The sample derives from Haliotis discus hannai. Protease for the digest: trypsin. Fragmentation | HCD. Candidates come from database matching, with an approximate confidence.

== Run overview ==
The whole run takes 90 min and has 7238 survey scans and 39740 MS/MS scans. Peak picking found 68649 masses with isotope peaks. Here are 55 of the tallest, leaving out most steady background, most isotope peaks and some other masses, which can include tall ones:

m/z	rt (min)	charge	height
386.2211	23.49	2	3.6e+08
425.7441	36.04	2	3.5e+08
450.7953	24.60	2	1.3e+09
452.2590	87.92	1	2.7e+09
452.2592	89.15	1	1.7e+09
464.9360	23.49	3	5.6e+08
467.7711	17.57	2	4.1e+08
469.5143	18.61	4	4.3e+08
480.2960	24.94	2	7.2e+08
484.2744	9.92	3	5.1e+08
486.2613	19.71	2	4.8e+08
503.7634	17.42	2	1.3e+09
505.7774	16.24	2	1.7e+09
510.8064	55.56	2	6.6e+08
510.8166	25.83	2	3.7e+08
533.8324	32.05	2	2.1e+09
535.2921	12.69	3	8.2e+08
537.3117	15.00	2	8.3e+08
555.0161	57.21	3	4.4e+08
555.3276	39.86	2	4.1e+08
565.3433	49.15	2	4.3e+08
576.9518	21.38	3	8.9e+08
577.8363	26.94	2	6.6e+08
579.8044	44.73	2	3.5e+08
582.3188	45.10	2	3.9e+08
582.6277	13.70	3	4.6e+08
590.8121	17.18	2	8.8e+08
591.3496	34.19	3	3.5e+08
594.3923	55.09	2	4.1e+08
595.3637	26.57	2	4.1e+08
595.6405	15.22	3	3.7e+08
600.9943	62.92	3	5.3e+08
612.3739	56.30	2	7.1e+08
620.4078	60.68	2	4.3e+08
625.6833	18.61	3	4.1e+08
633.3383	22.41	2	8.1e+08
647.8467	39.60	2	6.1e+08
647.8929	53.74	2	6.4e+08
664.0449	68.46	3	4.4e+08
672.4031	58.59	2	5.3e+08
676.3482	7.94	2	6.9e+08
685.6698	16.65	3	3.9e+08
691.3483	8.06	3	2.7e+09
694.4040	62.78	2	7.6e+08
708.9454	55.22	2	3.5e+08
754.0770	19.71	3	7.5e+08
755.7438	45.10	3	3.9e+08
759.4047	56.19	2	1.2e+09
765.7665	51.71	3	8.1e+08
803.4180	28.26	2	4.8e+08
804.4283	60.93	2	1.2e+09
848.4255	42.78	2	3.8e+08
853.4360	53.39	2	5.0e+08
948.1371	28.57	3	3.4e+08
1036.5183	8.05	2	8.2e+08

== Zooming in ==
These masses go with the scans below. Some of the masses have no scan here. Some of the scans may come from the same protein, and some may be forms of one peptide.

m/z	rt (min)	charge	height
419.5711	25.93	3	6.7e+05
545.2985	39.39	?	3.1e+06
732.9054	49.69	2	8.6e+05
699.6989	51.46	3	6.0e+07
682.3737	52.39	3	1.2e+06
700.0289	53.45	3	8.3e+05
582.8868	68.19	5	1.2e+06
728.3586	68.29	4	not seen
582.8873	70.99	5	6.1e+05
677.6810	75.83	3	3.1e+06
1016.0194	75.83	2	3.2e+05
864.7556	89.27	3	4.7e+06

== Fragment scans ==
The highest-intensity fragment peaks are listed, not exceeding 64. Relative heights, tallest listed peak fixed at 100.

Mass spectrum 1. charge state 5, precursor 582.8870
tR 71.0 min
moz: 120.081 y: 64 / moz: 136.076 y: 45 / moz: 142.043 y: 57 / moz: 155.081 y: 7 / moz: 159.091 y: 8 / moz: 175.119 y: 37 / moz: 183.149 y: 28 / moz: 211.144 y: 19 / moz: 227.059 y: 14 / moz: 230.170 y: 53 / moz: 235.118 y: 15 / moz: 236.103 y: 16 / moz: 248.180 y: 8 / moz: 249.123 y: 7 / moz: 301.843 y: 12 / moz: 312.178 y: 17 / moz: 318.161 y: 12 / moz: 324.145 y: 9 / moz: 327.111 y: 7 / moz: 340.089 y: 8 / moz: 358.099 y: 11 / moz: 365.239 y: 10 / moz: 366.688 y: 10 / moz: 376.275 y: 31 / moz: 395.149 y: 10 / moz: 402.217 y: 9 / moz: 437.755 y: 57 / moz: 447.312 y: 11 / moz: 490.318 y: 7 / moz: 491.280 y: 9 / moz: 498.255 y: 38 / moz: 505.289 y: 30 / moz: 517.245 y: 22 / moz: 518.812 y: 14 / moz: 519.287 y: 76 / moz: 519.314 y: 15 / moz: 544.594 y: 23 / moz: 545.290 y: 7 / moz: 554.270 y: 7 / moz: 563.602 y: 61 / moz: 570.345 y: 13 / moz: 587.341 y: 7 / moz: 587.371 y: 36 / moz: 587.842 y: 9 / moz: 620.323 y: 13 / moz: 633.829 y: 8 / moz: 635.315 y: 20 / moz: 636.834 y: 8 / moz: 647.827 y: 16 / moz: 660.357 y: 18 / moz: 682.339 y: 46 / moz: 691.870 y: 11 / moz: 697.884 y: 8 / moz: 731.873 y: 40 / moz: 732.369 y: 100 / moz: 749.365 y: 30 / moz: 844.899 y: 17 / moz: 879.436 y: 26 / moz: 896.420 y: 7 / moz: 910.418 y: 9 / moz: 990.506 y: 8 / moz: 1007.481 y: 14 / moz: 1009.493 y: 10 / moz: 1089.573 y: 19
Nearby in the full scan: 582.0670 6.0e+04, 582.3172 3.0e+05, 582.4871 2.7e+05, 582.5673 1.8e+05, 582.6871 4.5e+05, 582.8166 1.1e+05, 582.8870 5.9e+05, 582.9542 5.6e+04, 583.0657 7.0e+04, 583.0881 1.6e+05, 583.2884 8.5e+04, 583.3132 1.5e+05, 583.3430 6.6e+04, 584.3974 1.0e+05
Ions assigned:
mz,ion
732.369,y5+
120.081,immonium F
230.170,whole tag
136.076,immonium Y
498.255,y3+
175.119,y1+
879.436,y6+
635.315,y4+
1089.573,y8+
312.178,y2+
1007.481,b13-H2O++
318.161,y4++
366.688,y5++
159.091,immonium W
545.290,y8++
Candidates:
  (tmt)-DDK(tmt)YPC(cam)C(cam)VHGMPIFPHWHR - probable, 90%

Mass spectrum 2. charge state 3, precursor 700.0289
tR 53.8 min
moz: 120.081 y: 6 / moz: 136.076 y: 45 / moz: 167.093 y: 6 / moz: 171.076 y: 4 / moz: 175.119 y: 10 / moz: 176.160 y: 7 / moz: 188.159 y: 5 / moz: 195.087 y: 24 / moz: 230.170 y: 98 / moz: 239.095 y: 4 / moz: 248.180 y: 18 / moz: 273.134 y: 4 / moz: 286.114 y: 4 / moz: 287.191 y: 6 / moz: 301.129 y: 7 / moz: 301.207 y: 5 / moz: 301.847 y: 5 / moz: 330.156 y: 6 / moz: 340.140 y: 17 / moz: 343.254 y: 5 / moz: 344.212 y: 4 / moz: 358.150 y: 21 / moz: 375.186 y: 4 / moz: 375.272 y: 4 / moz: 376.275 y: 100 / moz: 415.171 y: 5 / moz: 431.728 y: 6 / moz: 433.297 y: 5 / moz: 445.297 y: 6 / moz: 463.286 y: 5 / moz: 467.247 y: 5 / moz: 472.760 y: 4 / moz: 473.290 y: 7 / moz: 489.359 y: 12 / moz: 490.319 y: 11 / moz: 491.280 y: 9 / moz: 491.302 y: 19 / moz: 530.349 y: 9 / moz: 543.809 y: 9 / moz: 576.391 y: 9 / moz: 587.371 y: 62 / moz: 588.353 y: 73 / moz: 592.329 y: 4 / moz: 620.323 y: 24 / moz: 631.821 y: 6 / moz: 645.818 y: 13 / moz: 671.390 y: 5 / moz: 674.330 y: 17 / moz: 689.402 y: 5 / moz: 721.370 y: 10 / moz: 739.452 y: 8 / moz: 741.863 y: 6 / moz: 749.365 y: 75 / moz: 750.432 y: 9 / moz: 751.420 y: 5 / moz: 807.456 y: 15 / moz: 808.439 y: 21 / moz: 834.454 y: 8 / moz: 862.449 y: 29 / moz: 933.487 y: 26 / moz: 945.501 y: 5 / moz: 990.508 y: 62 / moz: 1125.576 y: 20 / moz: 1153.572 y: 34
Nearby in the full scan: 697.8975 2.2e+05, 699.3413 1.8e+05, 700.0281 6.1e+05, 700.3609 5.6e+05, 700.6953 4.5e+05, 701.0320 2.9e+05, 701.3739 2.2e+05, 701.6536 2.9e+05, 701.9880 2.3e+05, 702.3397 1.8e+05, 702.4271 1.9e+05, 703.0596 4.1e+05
Ions assigned:
mz,ion
376.275,y1+
230.170,whole tag
749.365,b5+
588.353,y3+
990.508,b8+
136.076,immonium Y
1153.572,b9+
862.449,b6+
933.487,b7+
620.323,b4+
195.087,int HG
808.439,y5+
358.150,int GYH
1125.576,a9+
491.302,y2+
674.330,b11++
645.818,b10++
721.370,a5+
491.280,b3+
834.454,a6+
301.129,int YH
473.290,y2-H2O+
167.093,int HG-CO
287.191,b1+
120.081,immonium F
415.171,int GYHG
945.501,y6+
463.286,a3+
751.420,y4+
344.212,b2+
592.329,a4+
273.134,int YH-CO
Candidates:
  (tmt)-GGFEEIAGYHGYPN(deam)K(tmt) - probable, 90%
  (tmt)-GGFEEIAGYHGYPNK(tmt) isolated at M+1 - unlikely, 5%
A deamidated peptide is hard to tell from a heavier isotope of the unmodified one.

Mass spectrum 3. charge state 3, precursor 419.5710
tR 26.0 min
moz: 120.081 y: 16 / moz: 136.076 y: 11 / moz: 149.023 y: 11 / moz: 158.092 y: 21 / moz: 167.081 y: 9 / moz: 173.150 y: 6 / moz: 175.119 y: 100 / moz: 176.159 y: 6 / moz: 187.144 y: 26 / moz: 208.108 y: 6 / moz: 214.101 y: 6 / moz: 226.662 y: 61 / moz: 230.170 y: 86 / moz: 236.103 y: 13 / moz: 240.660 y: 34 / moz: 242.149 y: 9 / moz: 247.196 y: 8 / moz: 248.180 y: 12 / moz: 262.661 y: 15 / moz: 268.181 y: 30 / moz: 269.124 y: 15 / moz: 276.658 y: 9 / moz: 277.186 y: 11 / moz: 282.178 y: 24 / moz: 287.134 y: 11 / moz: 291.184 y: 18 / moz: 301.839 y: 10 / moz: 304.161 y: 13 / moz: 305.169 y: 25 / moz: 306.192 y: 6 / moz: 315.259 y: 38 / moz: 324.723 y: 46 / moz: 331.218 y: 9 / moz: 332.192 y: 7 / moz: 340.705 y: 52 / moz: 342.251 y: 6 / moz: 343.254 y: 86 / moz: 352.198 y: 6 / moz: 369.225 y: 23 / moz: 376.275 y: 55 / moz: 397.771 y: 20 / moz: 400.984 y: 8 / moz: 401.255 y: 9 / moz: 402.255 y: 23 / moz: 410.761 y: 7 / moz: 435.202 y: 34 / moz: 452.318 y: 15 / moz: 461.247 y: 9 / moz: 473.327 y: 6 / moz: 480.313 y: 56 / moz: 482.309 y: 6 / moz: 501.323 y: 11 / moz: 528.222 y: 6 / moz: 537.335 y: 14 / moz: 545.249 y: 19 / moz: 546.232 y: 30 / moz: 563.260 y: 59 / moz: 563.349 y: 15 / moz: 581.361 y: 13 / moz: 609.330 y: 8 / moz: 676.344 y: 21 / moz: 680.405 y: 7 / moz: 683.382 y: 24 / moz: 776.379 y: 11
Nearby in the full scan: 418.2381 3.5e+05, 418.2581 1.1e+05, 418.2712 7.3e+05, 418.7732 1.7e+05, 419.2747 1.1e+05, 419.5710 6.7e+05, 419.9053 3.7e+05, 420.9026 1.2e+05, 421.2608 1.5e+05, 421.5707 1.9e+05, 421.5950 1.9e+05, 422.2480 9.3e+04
Ions assigned:
mz,ion
175.119,y1+
230.170,whole tag
343.254,b1+
563.260,y4+
480.313,b2+
315.259,a1+
240.660,b2++
435.202,y3+
546.232,y4-NH3+
282.178,b3-H2O++
158.092,y1-NH3+
676.344,y5+
545.249,y4-H2O+
291.184,b3++
563.349,b3-H2O+
452.318,a2+
581.361,b3+
304.161,y2+
287.134,y2-NH3+
242.149,int IQ
352.198,int HTI
Candidates:
  (tmt)-LHTIQMER - confident, 99%

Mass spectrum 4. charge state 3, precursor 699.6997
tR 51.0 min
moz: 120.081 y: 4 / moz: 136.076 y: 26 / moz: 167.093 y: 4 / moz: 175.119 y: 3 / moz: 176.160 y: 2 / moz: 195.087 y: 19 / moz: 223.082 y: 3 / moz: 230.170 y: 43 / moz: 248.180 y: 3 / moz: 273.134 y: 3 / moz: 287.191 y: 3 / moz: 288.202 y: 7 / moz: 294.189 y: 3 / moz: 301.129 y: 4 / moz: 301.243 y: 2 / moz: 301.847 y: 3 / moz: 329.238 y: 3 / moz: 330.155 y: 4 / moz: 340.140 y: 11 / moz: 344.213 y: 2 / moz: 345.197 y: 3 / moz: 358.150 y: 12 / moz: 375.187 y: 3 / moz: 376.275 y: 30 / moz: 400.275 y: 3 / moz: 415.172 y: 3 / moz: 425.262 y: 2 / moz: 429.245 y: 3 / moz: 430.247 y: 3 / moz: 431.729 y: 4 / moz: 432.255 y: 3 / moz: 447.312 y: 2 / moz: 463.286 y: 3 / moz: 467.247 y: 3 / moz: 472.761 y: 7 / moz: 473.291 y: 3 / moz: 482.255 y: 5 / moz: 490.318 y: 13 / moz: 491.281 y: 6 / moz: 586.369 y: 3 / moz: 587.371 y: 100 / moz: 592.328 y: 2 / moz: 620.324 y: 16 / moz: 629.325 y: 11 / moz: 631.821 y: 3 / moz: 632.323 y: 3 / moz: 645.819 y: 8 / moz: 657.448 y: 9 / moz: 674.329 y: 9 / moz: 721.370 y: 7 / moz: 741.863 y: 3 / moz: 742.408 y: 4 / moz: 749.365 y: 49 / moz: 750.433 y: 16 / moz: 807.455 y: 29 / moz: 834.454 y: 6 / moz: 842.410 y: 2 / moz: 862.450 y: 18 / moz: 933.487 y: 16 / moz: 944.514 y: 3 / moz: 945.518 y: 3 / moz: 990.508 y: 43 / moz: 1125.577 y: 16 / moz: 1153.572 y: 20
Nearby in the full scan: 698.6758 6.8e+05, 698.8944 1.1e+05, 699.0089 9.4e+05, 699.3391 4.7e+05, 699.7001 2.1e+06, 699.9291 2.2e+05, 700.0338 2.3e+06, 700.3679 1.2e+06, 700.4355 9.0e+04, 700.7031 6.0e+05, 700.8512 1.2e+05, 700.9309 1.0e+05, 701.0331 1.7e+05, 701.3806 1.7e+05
Compared with scan 2, the neutral mass is about 0.99 Da lighter. Recurring here: scan 2's b5+, b6+, b7+, b8+, b9+, b10++, b11++ and y1+. Shifted by that mass: scan 2's y2+ to 490.318, y3+ to 587.371, y4+ to 750.433, y5+ to 807.455, y6+ to 944.514.
Ions assigned:
mz,ion
587.371,y3+
749.365,b5+
990.508,b8+
230.170,whole tag
376.275,y1+
807.455,y5+
136.076,immonium Y
1153.572,b9+
195.087,int HG
862.450,b6+
750.433,y4+
620.324,b4+
1125.577,a9+
933.487,b7+
490.318,y2+
358.150,int GYH
674.329,b11++
645.819,b10++
721.370,a5+
472.761,y6++
491.281,b3+
834.454,a6+
301.129,int YH
120.081,immonium F
167.093,int HG-CO
415.172,int GYHG
945.518,y6+ isotope
287.191,b1+
294.189,y3++
273.134,int YH-CO
944.514,y6+
473.291,y2-NH3+
463.286,a3+
592.328,a4+
344.213,b2+
Candidates:
  (tmt)-GGFEEIAGYHGYPNK(tmt) - confident, 99%

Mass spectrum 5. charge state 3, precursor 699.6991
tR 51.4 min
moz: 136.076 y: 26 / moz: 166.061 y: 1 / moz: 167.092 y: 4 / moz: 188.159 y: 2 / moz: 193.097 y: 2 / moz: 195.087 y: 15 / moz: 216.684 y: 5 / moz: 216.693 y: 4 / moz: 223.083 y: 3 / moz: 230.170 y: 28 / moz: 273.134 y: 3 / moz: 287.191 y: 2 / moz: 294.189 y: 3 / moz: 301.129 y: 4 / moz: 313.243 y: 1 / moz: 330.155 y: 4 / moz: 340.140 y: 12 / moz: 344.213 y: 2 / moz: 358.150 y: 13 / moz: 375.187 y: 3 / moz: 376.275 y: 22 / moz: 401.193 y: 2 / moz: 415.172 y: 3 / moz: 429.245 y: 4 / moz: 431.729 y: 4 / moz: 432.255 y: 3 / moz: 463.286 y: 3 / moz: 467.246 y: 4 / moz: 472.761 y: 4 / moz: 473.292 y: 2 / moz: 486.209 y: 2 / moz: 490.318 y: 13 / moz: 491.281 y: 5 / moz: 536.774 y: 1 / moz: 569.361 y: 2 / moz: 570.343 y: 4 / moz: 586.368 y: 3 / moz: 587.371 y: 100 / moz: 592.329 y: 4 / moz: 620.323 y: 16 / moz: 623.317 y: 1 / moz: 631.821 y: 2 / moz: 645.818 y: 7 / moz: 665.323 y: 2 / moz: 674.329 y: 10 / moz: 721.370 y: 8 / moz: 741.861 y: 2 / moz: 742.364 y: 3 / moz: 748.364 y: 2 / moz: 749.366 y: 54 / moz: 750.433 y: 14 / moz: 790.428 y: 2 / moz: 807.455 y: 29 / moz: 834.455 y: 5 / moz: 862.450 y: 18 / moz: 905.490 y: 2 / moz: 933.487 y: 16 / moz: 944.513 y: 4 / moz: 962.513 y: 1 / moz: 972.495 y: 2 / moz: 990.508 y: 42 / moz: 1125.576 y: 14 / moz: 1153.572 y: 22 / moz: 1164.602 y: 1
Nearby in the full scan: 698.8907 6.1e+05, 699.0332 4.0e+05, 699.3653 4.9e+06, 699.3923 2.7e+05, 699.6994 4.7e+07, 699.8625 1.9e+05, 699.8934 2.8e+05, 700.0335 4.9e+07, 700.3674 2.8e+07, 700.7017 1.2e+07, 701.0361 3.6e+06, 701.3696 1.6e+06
The same precursor as scan 4 and at about the same time. Shared peaks include that scan's y1+, y2+, y3+, y3++, y4+, y5+, y6+ and y6++.
Ions assigned:
mz,ion
587.371,y3+
749.366,b5+
990.508,b8+
807.455,y5+
230.170,whole tag
136.076,immonium Y
1153.572,b9+
376.275,y1+
862.450,b6+
620.323,b4+
933.487,b7+
195.087,int HG
1125.576,a9+
750.433,y4+
490.318,y2+
358.150,int GYH
674.329,b11++
721.370,a5+
645.818,b10++
834.455,a6+
491.281,b3+
944.513,y6+
472.761,y6++
301.129,int YH
570.343,y3-NH3+
592.329,a4+
167.092,int HG-CO
463.286,a3+
273.134,int YH-CO
415.172,int GYHG
294.189,y3++
473.292,y2-NH3+
344.213,b2+
665.323,b11-H2O++
905.490,a7+
972.495,b8-H2O+
287.191,b1+
790.428,y5-NH3+
569.361,y3-H2O+
962.513,a8+
1164.602,y8+
Candidates:
  (tmt)-GGFEEIAGYHGYPNK(tmt) - confident, 99%

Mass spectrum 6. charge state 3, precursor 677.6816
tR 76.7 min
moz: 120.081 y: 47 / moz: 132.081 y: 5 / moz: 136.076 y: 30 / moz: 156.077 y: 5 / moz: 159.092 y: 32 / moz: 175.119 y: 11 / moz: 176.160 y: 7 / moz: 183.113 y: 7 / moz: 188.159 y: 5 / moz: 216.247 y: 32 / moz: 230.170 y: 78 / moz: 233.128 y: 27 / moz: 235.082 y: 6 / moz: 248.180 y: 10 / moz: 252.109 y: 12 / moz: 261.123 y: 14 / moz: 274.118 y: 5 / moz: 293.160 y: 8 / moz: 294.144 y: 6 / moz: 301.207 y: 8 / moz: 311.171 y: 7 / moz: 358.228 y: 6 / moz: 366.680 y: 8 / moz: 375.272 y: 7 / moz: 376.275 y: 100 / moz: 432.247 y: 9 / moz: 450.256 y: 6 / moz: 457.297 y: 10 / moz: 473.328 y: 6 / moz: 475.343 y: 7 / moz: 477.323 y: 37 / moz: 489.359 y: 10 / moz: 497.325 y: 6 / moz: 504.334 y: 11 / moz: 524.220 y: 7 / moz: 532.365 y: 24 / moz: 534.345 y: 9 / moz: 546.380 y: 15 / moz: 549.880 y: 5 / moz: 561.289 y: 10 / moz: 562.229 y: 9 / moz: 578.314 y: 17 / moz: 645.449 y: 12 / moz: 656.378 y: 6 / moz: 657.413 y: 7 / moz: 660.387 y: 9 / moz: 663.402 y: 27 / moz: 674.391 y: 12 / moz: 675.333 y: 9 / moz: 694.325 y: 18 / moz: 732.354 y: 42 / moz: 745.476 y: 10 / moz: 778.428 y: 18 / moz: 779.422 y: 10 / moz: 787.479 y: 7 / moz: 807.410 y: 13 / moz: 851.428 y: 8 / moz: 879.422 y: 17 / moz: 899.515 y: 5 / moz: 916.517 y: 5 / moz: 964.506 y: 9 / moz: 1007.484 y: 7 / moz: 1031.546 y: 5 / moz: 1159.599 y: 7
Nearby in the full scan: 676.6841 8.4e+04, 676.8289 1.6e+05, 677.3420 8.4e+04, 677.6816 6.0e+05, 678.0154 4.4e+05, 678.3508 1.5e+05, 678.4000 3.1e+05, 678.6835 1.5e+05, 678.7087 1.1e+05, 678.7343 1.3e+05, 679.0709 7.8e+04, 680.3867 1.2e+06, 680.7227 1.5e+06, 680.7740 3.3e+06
Ions assigned:
mz,ion
376.275,y1+
230.170,whole tag
477.323,y2+
159.092,immonium W
136.076,immonium Y
663.402,y3+
694.325,b7+
778.428,y4+
807.410,b8+
252.109,b2+
964.506,y5+
562.229,int PYWD
524.220,b5+
235.082,b2-NH3+
Candidates:
  NHGSQIGIPYWDWTK(tmt) - confident, 99%

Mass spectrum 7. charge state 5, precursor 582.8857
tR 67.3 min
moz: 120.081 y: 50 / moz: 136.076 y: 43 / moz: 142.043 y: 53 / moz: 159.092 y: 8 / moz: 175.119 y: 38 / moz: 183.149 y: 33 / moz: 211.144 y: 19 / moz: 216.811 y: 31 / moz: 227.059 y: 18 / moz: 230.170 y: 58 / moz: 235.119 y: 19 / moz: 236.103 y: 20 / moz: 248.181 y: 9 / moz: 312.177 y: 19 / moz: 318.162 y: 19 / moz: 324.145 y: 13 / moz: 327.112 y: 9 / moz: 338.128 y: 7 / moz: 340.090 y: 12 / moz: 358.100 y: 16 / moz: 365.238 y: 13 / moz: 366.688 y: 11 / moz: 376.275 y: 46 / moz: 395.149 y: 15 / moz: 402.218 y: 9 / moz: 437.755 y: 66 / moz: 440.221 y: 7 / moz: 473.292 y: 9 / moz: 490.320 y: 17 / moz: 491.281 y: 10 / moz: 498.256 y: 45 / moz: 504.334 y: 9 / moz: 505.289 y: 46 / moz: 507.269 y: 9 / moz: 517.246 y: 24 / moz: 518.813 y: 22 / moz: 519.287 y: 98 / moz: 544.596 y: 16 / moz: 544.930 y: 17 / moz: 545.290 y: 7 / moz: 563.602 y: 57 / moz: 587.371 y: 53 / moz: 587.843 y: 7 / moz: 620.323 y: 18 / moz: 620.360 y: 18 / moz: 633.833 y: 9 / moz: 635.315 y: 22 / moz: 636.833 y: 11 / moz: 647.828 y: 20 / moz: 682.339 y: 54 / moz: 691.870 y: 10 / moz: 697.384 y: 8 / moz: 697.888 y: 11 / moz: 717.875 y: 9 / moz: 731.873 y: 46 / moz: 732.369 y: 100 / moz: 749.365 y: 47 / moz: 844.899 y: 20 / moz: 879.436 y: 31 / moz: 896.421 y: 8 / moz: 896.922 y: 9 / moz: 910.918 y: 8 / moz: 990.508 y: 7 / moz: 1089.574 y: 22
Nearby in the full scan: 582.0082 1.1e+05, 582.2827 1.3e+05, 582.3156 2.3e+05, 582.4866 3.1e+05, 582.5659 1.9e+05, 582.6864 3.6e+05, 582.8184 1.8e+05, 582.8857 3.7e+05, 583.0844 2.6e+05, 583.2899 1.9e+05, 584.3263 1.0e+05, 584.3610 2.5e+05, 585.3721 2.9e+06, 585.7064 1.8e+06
Same precursor as scan 1, but 4 min earlier. The peaks in common include that scan's y3+, y4+, y4++, y5+, y5++, y6+, y8+ and y8++.
Ions assigned:
mz,ion
732.369,y5+
230.170,whole tag
120.081,immonium F
498.256,y3+
136.076,immonium Y
175.119,y1+
879.436,y6+
635.315,y4+
1089.574,y8+
312.177,y2+
318.162,y4++
366.688,y5++
159.092,immonium W
440.221,y6++
545.290,y8++
Candidates:
  (tmt)-DDK(tmt)YPC(cam)C(cam)VHGMPIFPHWHR - probable, 85%

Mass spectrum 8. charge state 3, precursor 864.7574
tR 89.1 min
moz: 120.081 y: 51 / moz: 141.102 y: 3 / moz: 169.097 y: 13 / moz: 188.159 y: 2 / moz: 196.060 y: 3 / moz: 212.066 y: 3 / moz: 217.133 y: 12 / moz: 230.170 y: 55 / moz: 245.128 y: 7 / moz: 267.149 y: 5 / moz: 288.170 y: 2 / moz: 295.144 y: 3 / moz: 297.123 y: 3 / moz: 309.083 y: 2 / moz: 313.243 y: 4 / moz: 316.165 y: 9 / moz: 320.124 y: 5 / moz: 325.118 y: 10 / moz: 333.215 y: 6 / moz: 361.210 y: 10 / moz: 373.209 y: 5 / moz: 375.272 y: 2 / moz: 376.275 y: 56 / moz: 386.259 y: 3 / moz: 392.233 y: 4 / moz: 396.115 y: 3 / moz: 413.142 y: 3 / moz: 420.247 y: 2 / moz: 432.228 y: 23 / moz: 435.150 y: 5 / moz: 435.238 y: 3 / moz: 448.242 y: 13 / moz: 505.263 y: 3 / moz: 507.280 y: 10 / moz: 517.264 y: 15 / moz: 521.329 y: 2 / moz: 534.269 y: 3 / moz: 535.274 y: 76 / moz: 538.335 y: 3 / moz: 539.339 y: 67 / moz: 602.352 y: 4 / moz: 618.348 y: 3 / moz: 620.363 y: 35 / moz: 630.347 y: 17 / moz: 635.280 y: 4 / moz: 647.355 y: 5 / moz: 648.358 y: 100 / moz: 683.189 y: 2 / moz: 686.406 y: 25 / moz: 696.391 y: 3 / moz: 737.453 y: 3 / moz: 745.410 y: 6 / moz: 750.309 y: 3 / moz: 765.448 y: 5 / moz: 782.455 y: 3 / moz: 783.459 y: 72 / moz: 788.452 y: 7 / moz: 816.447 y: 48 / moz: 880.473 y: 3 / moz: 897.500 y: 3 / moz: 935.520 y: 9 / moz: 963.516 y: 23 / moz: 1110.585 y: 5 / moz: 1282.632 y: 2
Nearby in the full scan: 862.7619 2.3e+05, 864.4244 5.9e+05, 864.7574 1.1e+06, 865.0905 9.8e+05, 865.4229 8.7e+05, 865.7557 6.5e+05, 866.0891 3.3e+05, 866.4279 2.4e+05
Ions assigned:
mz,ion
648.358,b4+
535.274,b3+
783.459,y4+
539.339,y2+
376.275,y1+
230.170,whole tag
120.081,immonium F
816.447,b6+
620.363,a4+
686.406,y3+
963.516,b7+
630.347,b4-H2O+
517.264,b3-H2O+
169.097,int PA
448.242,b2+
217.133,int PF-CO
507.280,a3+
361.210,b1+
935.520,a7+
316.165,int PAF
788.452,a6+
245.128,int PF
745.410,b5+
333.215,a1+
267.149,int FF-CO
765.448,y4-H2O+
1110.585,b8+
435.150,int FGDD
320.124,int FGD
392.233,y4++
635.280,int PAFFGD
413.142,int SNN(-nh3)N
141.102,int PA-CO
897.500,y5+
212.066,int NN(-nh3)
295.144,int FF
880.473,y5-NH3+
420.247,a2+
521.329,y2-H2O+
1282.632,b10+
Candidates:
  (tmt)-MSSIPAFFGDDSNN(-nh3)NPFYK(tmt) - unlikely, 35%
  (tmt)-MSSIPAFFGDDSN(-nh3)NNPFYK(tmt) - unlikely, 35%
Localization is not certain.

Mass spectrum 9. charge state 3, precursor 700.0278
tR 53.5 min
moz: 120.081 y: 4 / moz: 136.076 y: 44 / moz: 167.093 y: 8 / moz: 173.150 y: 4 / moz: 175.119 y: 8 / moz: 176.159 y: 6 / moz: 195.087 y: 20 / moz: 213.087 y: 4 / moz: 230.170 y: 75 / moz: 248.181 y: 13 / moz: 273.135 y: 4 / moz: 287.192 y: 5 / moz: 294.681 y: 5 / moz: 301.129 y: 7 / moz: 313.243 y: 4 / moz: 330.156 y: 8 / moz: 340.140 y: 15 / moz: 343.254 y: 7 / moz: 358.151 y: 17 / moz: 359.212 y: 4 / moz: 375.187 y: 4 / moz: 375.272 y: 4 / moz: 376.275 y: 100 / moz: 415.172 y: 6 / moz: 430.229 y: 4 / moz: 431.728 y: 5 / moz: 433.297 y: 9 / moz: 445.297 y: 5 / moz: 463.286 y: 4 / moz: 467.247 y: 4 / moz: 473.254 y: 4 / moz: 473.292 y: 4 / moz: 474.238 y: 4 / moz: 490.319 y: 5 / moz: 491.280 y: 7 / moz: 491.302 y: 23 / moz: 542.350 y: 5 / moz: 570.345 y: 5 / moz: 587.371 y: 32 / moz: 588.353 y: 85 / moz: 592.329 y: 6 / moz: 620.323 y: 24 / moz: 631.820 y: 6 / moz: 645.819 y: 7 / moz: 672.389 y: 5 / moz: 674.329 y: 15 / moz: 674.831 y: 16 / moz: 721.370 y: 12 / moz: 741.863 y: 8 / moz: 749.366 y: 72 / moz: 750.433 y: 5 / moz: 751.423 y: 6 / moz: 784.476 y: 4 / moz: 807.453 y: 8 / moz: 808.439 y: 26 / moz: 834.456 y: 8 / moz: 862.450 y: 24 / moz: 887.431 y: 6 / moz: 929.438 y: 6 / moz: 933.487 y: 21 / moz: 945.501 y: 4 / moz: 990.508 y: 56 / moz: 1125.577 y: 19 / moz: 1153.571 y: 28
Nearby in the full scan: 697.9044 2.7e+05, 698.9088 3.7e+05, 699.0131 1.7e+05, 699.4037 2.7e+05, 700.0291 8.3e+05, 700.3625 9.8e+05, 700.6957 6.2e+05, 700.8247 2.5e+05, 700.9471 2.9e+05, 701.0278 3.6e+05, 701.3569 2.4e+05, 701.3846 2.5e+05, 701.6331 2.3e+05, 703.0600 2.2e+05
The same precursor as scan 2 and at about the same time. The peaks in common include scan 2's b10++, b11++, y1+, y2+, y3+, y4+, y5+ and y6+.
Ions assigned:
mz,ion
376.275,y1+
588.353,y3+
230.170,whole tag
749.366,b5+
990.508,b8+
136.076,immonium Y
1153.571,b9+
808.439,y5+
620.323,b4+
862.450,b6+
491.302,y2+
933.487,b7+
195.087,int HG
1125.577,a9+
358.151,int GYH
674.831,b11++ isotope
674.329,b11++
721.370,a5+
834.456,a6+
167.093,int HG-CO
645.819,b10++
491.280,b3+
301.129,int YH
415.172,int GYHG
751.423,y4+
592.329,a4+
570.345,y3-H2O+
294.681,y3++
287.192,b1+
473.254,y6++
463.286,a3+
473.292,y2-H2O+
120.081,immonium F
213.087,int PN(deam)
273.135,int YH-CO
945.501,y6+
Candidates:
  (tmt)-GGFEEIAGYHGYPN(deam)K(tmt) - confident, 98%

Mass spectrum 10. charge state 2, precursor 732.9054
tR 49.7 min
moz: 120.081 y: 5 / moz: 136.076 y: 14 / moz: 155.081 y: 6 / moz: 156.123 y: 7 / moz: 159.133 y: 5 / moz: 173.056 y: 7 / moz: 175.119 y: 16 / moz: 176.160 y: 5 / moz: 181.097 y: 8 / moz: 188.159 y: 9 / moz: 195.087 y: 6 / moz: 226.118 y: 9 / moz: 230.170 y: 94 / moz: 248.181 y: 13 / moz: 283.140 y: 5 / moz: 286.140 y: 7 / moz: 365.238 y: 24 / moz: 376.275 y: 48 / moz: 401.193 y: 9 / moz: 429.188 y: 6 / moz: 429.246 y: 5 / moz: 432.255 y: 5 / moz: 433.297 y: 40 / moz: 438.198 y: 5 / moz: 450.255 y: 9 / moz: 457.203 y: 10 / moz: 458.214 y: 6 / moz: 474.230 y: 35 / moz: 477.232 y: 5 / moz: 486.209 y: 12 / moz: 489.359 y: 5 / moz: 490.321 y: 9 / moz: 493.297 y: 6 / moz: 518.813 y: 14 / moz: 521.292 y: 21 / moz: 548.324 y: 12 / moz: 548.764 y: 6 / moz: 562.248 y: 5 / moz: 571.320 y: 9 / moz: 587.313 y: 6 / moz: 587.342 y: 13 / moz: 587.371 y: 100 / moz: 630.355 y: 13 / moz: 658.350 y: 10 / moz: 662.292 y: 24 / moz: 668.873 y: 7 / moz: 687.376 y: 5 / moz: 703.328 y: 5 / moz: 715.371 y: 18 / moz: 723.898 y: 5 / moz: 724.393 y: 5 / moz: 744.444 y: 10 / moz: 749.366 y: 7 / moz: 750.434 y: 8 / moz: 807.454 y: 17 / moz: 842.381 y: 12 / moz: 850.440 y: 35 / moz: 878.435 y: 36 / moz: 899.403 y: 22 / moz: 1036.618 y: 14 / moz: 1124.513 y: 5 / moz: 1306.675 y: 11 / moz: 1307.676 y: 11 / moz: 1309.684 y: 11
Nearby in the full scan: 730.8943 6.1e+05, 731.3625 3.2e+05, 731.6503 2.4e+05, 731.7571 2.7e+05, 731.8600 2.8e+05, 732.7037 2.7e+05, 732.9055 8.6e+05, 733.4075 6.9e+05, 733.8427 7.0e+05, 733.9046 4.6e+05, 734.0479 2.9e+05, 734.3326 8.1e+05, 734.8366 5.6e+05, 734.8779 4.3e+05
Compared with scan 5, this peptide measures about 632.28 Da lighter. Recurring here: that scan's y1+, y2+, y3+, y4+ and y5+. Shifted by that mass: that scan's b9+ to 521.292 (b3+ here).
Ions assigned:
mz,ion
587.371,y3+
230.170,whole tag
376.275,y1+
878.435,b6+
850.440,a6+
521.292,b3+
715.371,b5+
807.454,y5+
136.076,immonium Y
630.355,a4+
658.350,b4+
490.321,y2+
750.434,y4+
493.297,a3+
687.376,a5+
724.393,precursor-NH3++
723.898,precursor-H2O++
Candidates:
  (tmt)-AGYHGYPNK(tmt) - confident, 99%

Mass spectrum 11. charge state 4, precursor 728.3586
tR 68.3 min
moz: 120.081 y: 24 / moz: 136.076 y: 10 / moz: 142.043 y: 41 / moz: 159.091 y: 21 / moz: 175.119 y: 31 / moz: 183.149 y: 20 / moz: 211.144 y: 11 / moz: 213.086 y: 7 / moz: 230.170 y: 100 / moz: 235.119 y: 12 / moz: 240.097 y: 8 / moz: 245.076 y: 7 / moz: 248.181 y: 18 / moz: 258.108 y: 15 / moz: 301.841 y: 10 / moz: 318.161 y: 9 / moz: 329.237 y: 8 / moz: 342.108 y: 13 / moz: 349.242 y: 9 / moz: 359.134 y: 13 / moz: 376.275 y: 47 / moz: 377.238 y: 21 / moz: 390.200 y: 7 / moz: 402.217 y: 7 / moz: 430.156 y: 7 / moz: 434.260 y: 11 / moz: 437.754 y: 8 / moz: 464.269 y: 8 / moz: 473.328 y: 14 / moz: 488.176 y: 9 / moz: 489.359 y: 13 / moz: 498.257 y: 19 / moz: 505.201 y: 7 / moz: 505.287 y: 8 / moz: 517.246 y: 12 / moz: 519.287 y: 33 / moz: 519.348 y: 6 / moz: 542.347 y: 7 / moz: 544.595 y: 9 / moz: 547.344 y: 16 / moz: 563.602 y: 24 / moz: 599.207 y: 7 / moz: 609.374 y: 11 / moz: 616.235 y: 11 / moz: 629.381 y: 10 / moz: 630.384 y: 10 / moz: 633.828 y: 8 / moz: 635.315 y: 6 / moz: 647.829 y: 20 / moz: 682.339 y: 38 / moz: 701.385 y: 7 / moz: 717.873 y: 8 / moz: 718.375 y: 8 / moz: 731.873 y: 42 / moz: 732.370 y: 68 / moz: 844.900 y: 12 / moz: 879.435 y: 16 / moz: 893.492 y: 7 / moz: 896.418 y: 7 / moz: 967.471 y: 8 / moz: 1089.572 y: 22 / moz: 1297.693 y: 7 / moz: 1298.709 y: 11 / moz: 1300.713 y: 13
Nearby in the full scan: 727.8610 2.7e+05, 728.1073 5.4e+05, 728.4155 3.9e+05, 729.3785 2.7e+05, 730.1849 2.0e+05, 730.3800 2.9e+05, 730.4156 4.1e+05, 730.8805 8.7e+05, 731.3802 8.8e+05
The same neutral mass as scan 1, at another charge, but 3 min earlier. The peaks in common include scan 1's y1+, y3+, y4+, y4++, y5+, y6+ and y8+.
Ions assigned:
mz,ion
230.170,whole tag
732.370,y5+
175.119,y1+
120.081,immonium F
1089.572,y8+
159.091,immonium W
498.257,y3+
879.435,y6+
136.076,immonium Y
318.161,y4++
635.315,y4+
Candidates:
  (tmt)-DDK(tmt)YPC(cam)C(cam)VHGMPIFPHWHR - probable, 90%

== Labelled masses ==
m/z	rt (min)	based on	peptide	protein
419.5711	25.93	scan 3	(tmt)-LHTIQMER	Hemocyanin type 1 (A0A7R6RYX0)
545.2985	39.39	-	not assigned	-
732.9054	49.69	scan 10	(tmt)-AGYHGYPNK(tmt)	Hemocyanin type 1 (A0A7R6RYX0)
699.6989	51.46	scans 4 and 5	(tmt)-GGFEEIAGYHGYPNK(tmt)	Hemocyanin type 1 (A0A7R6RYX0)
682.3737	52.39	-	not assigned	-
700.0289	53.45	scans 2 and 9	(tmt)-GGFEEIAGYHGYPN(deam)K(tmt)	Hemocyanin type 1 (A0A7R6RYX0)
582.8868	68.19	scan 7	(tmt)-DDK(tmt)YPC(cam)C(cam)VHGMPIFPHWHR	Hemocyanin type 1 (A0A7R6RYX0)
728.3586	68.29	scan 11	(tmt)-DDK(tmt)YPC(cam)C(cam)VHGMPIFPHWHR	Hemocyanin type 1 (A0A7R6RYX0)
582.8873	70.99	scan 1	(tmt)-DDK(tmt)YPC(cam)C(cam)VHGMPIFPHWHR	Hemocyanin type 1 (A0A7R6RYX0)
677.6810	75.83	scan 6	NHGSQIGIPYWDWTK(tmt)	Hemocyanin type 1 (A0A7R6RYX0)
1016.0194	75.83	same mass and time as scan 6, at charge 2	NHGSQIGIPYWDWTK(tmt)	Hemocyanin type 1 (A0A7R6RYX0)
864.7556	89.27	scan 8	(tmt)-MSSIPAFFGDDSNN(-nh3)NPFYK(tmt) (only a guess)	Hemocyanin type 1 (A0A7R6RYX0), if the peptide is right

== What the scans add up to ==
- Scans 1, 2, 3, 4, 5, 6, 7, 9, 10 and 11: 5 peptides of Hemocyanin type 1 (A0A7R6RYX0, Haliotis discus). These scans cover residues 2960-2974, 2980-3006 and 3010-3024 of its 3420 residues. Scan 8 may belong here too.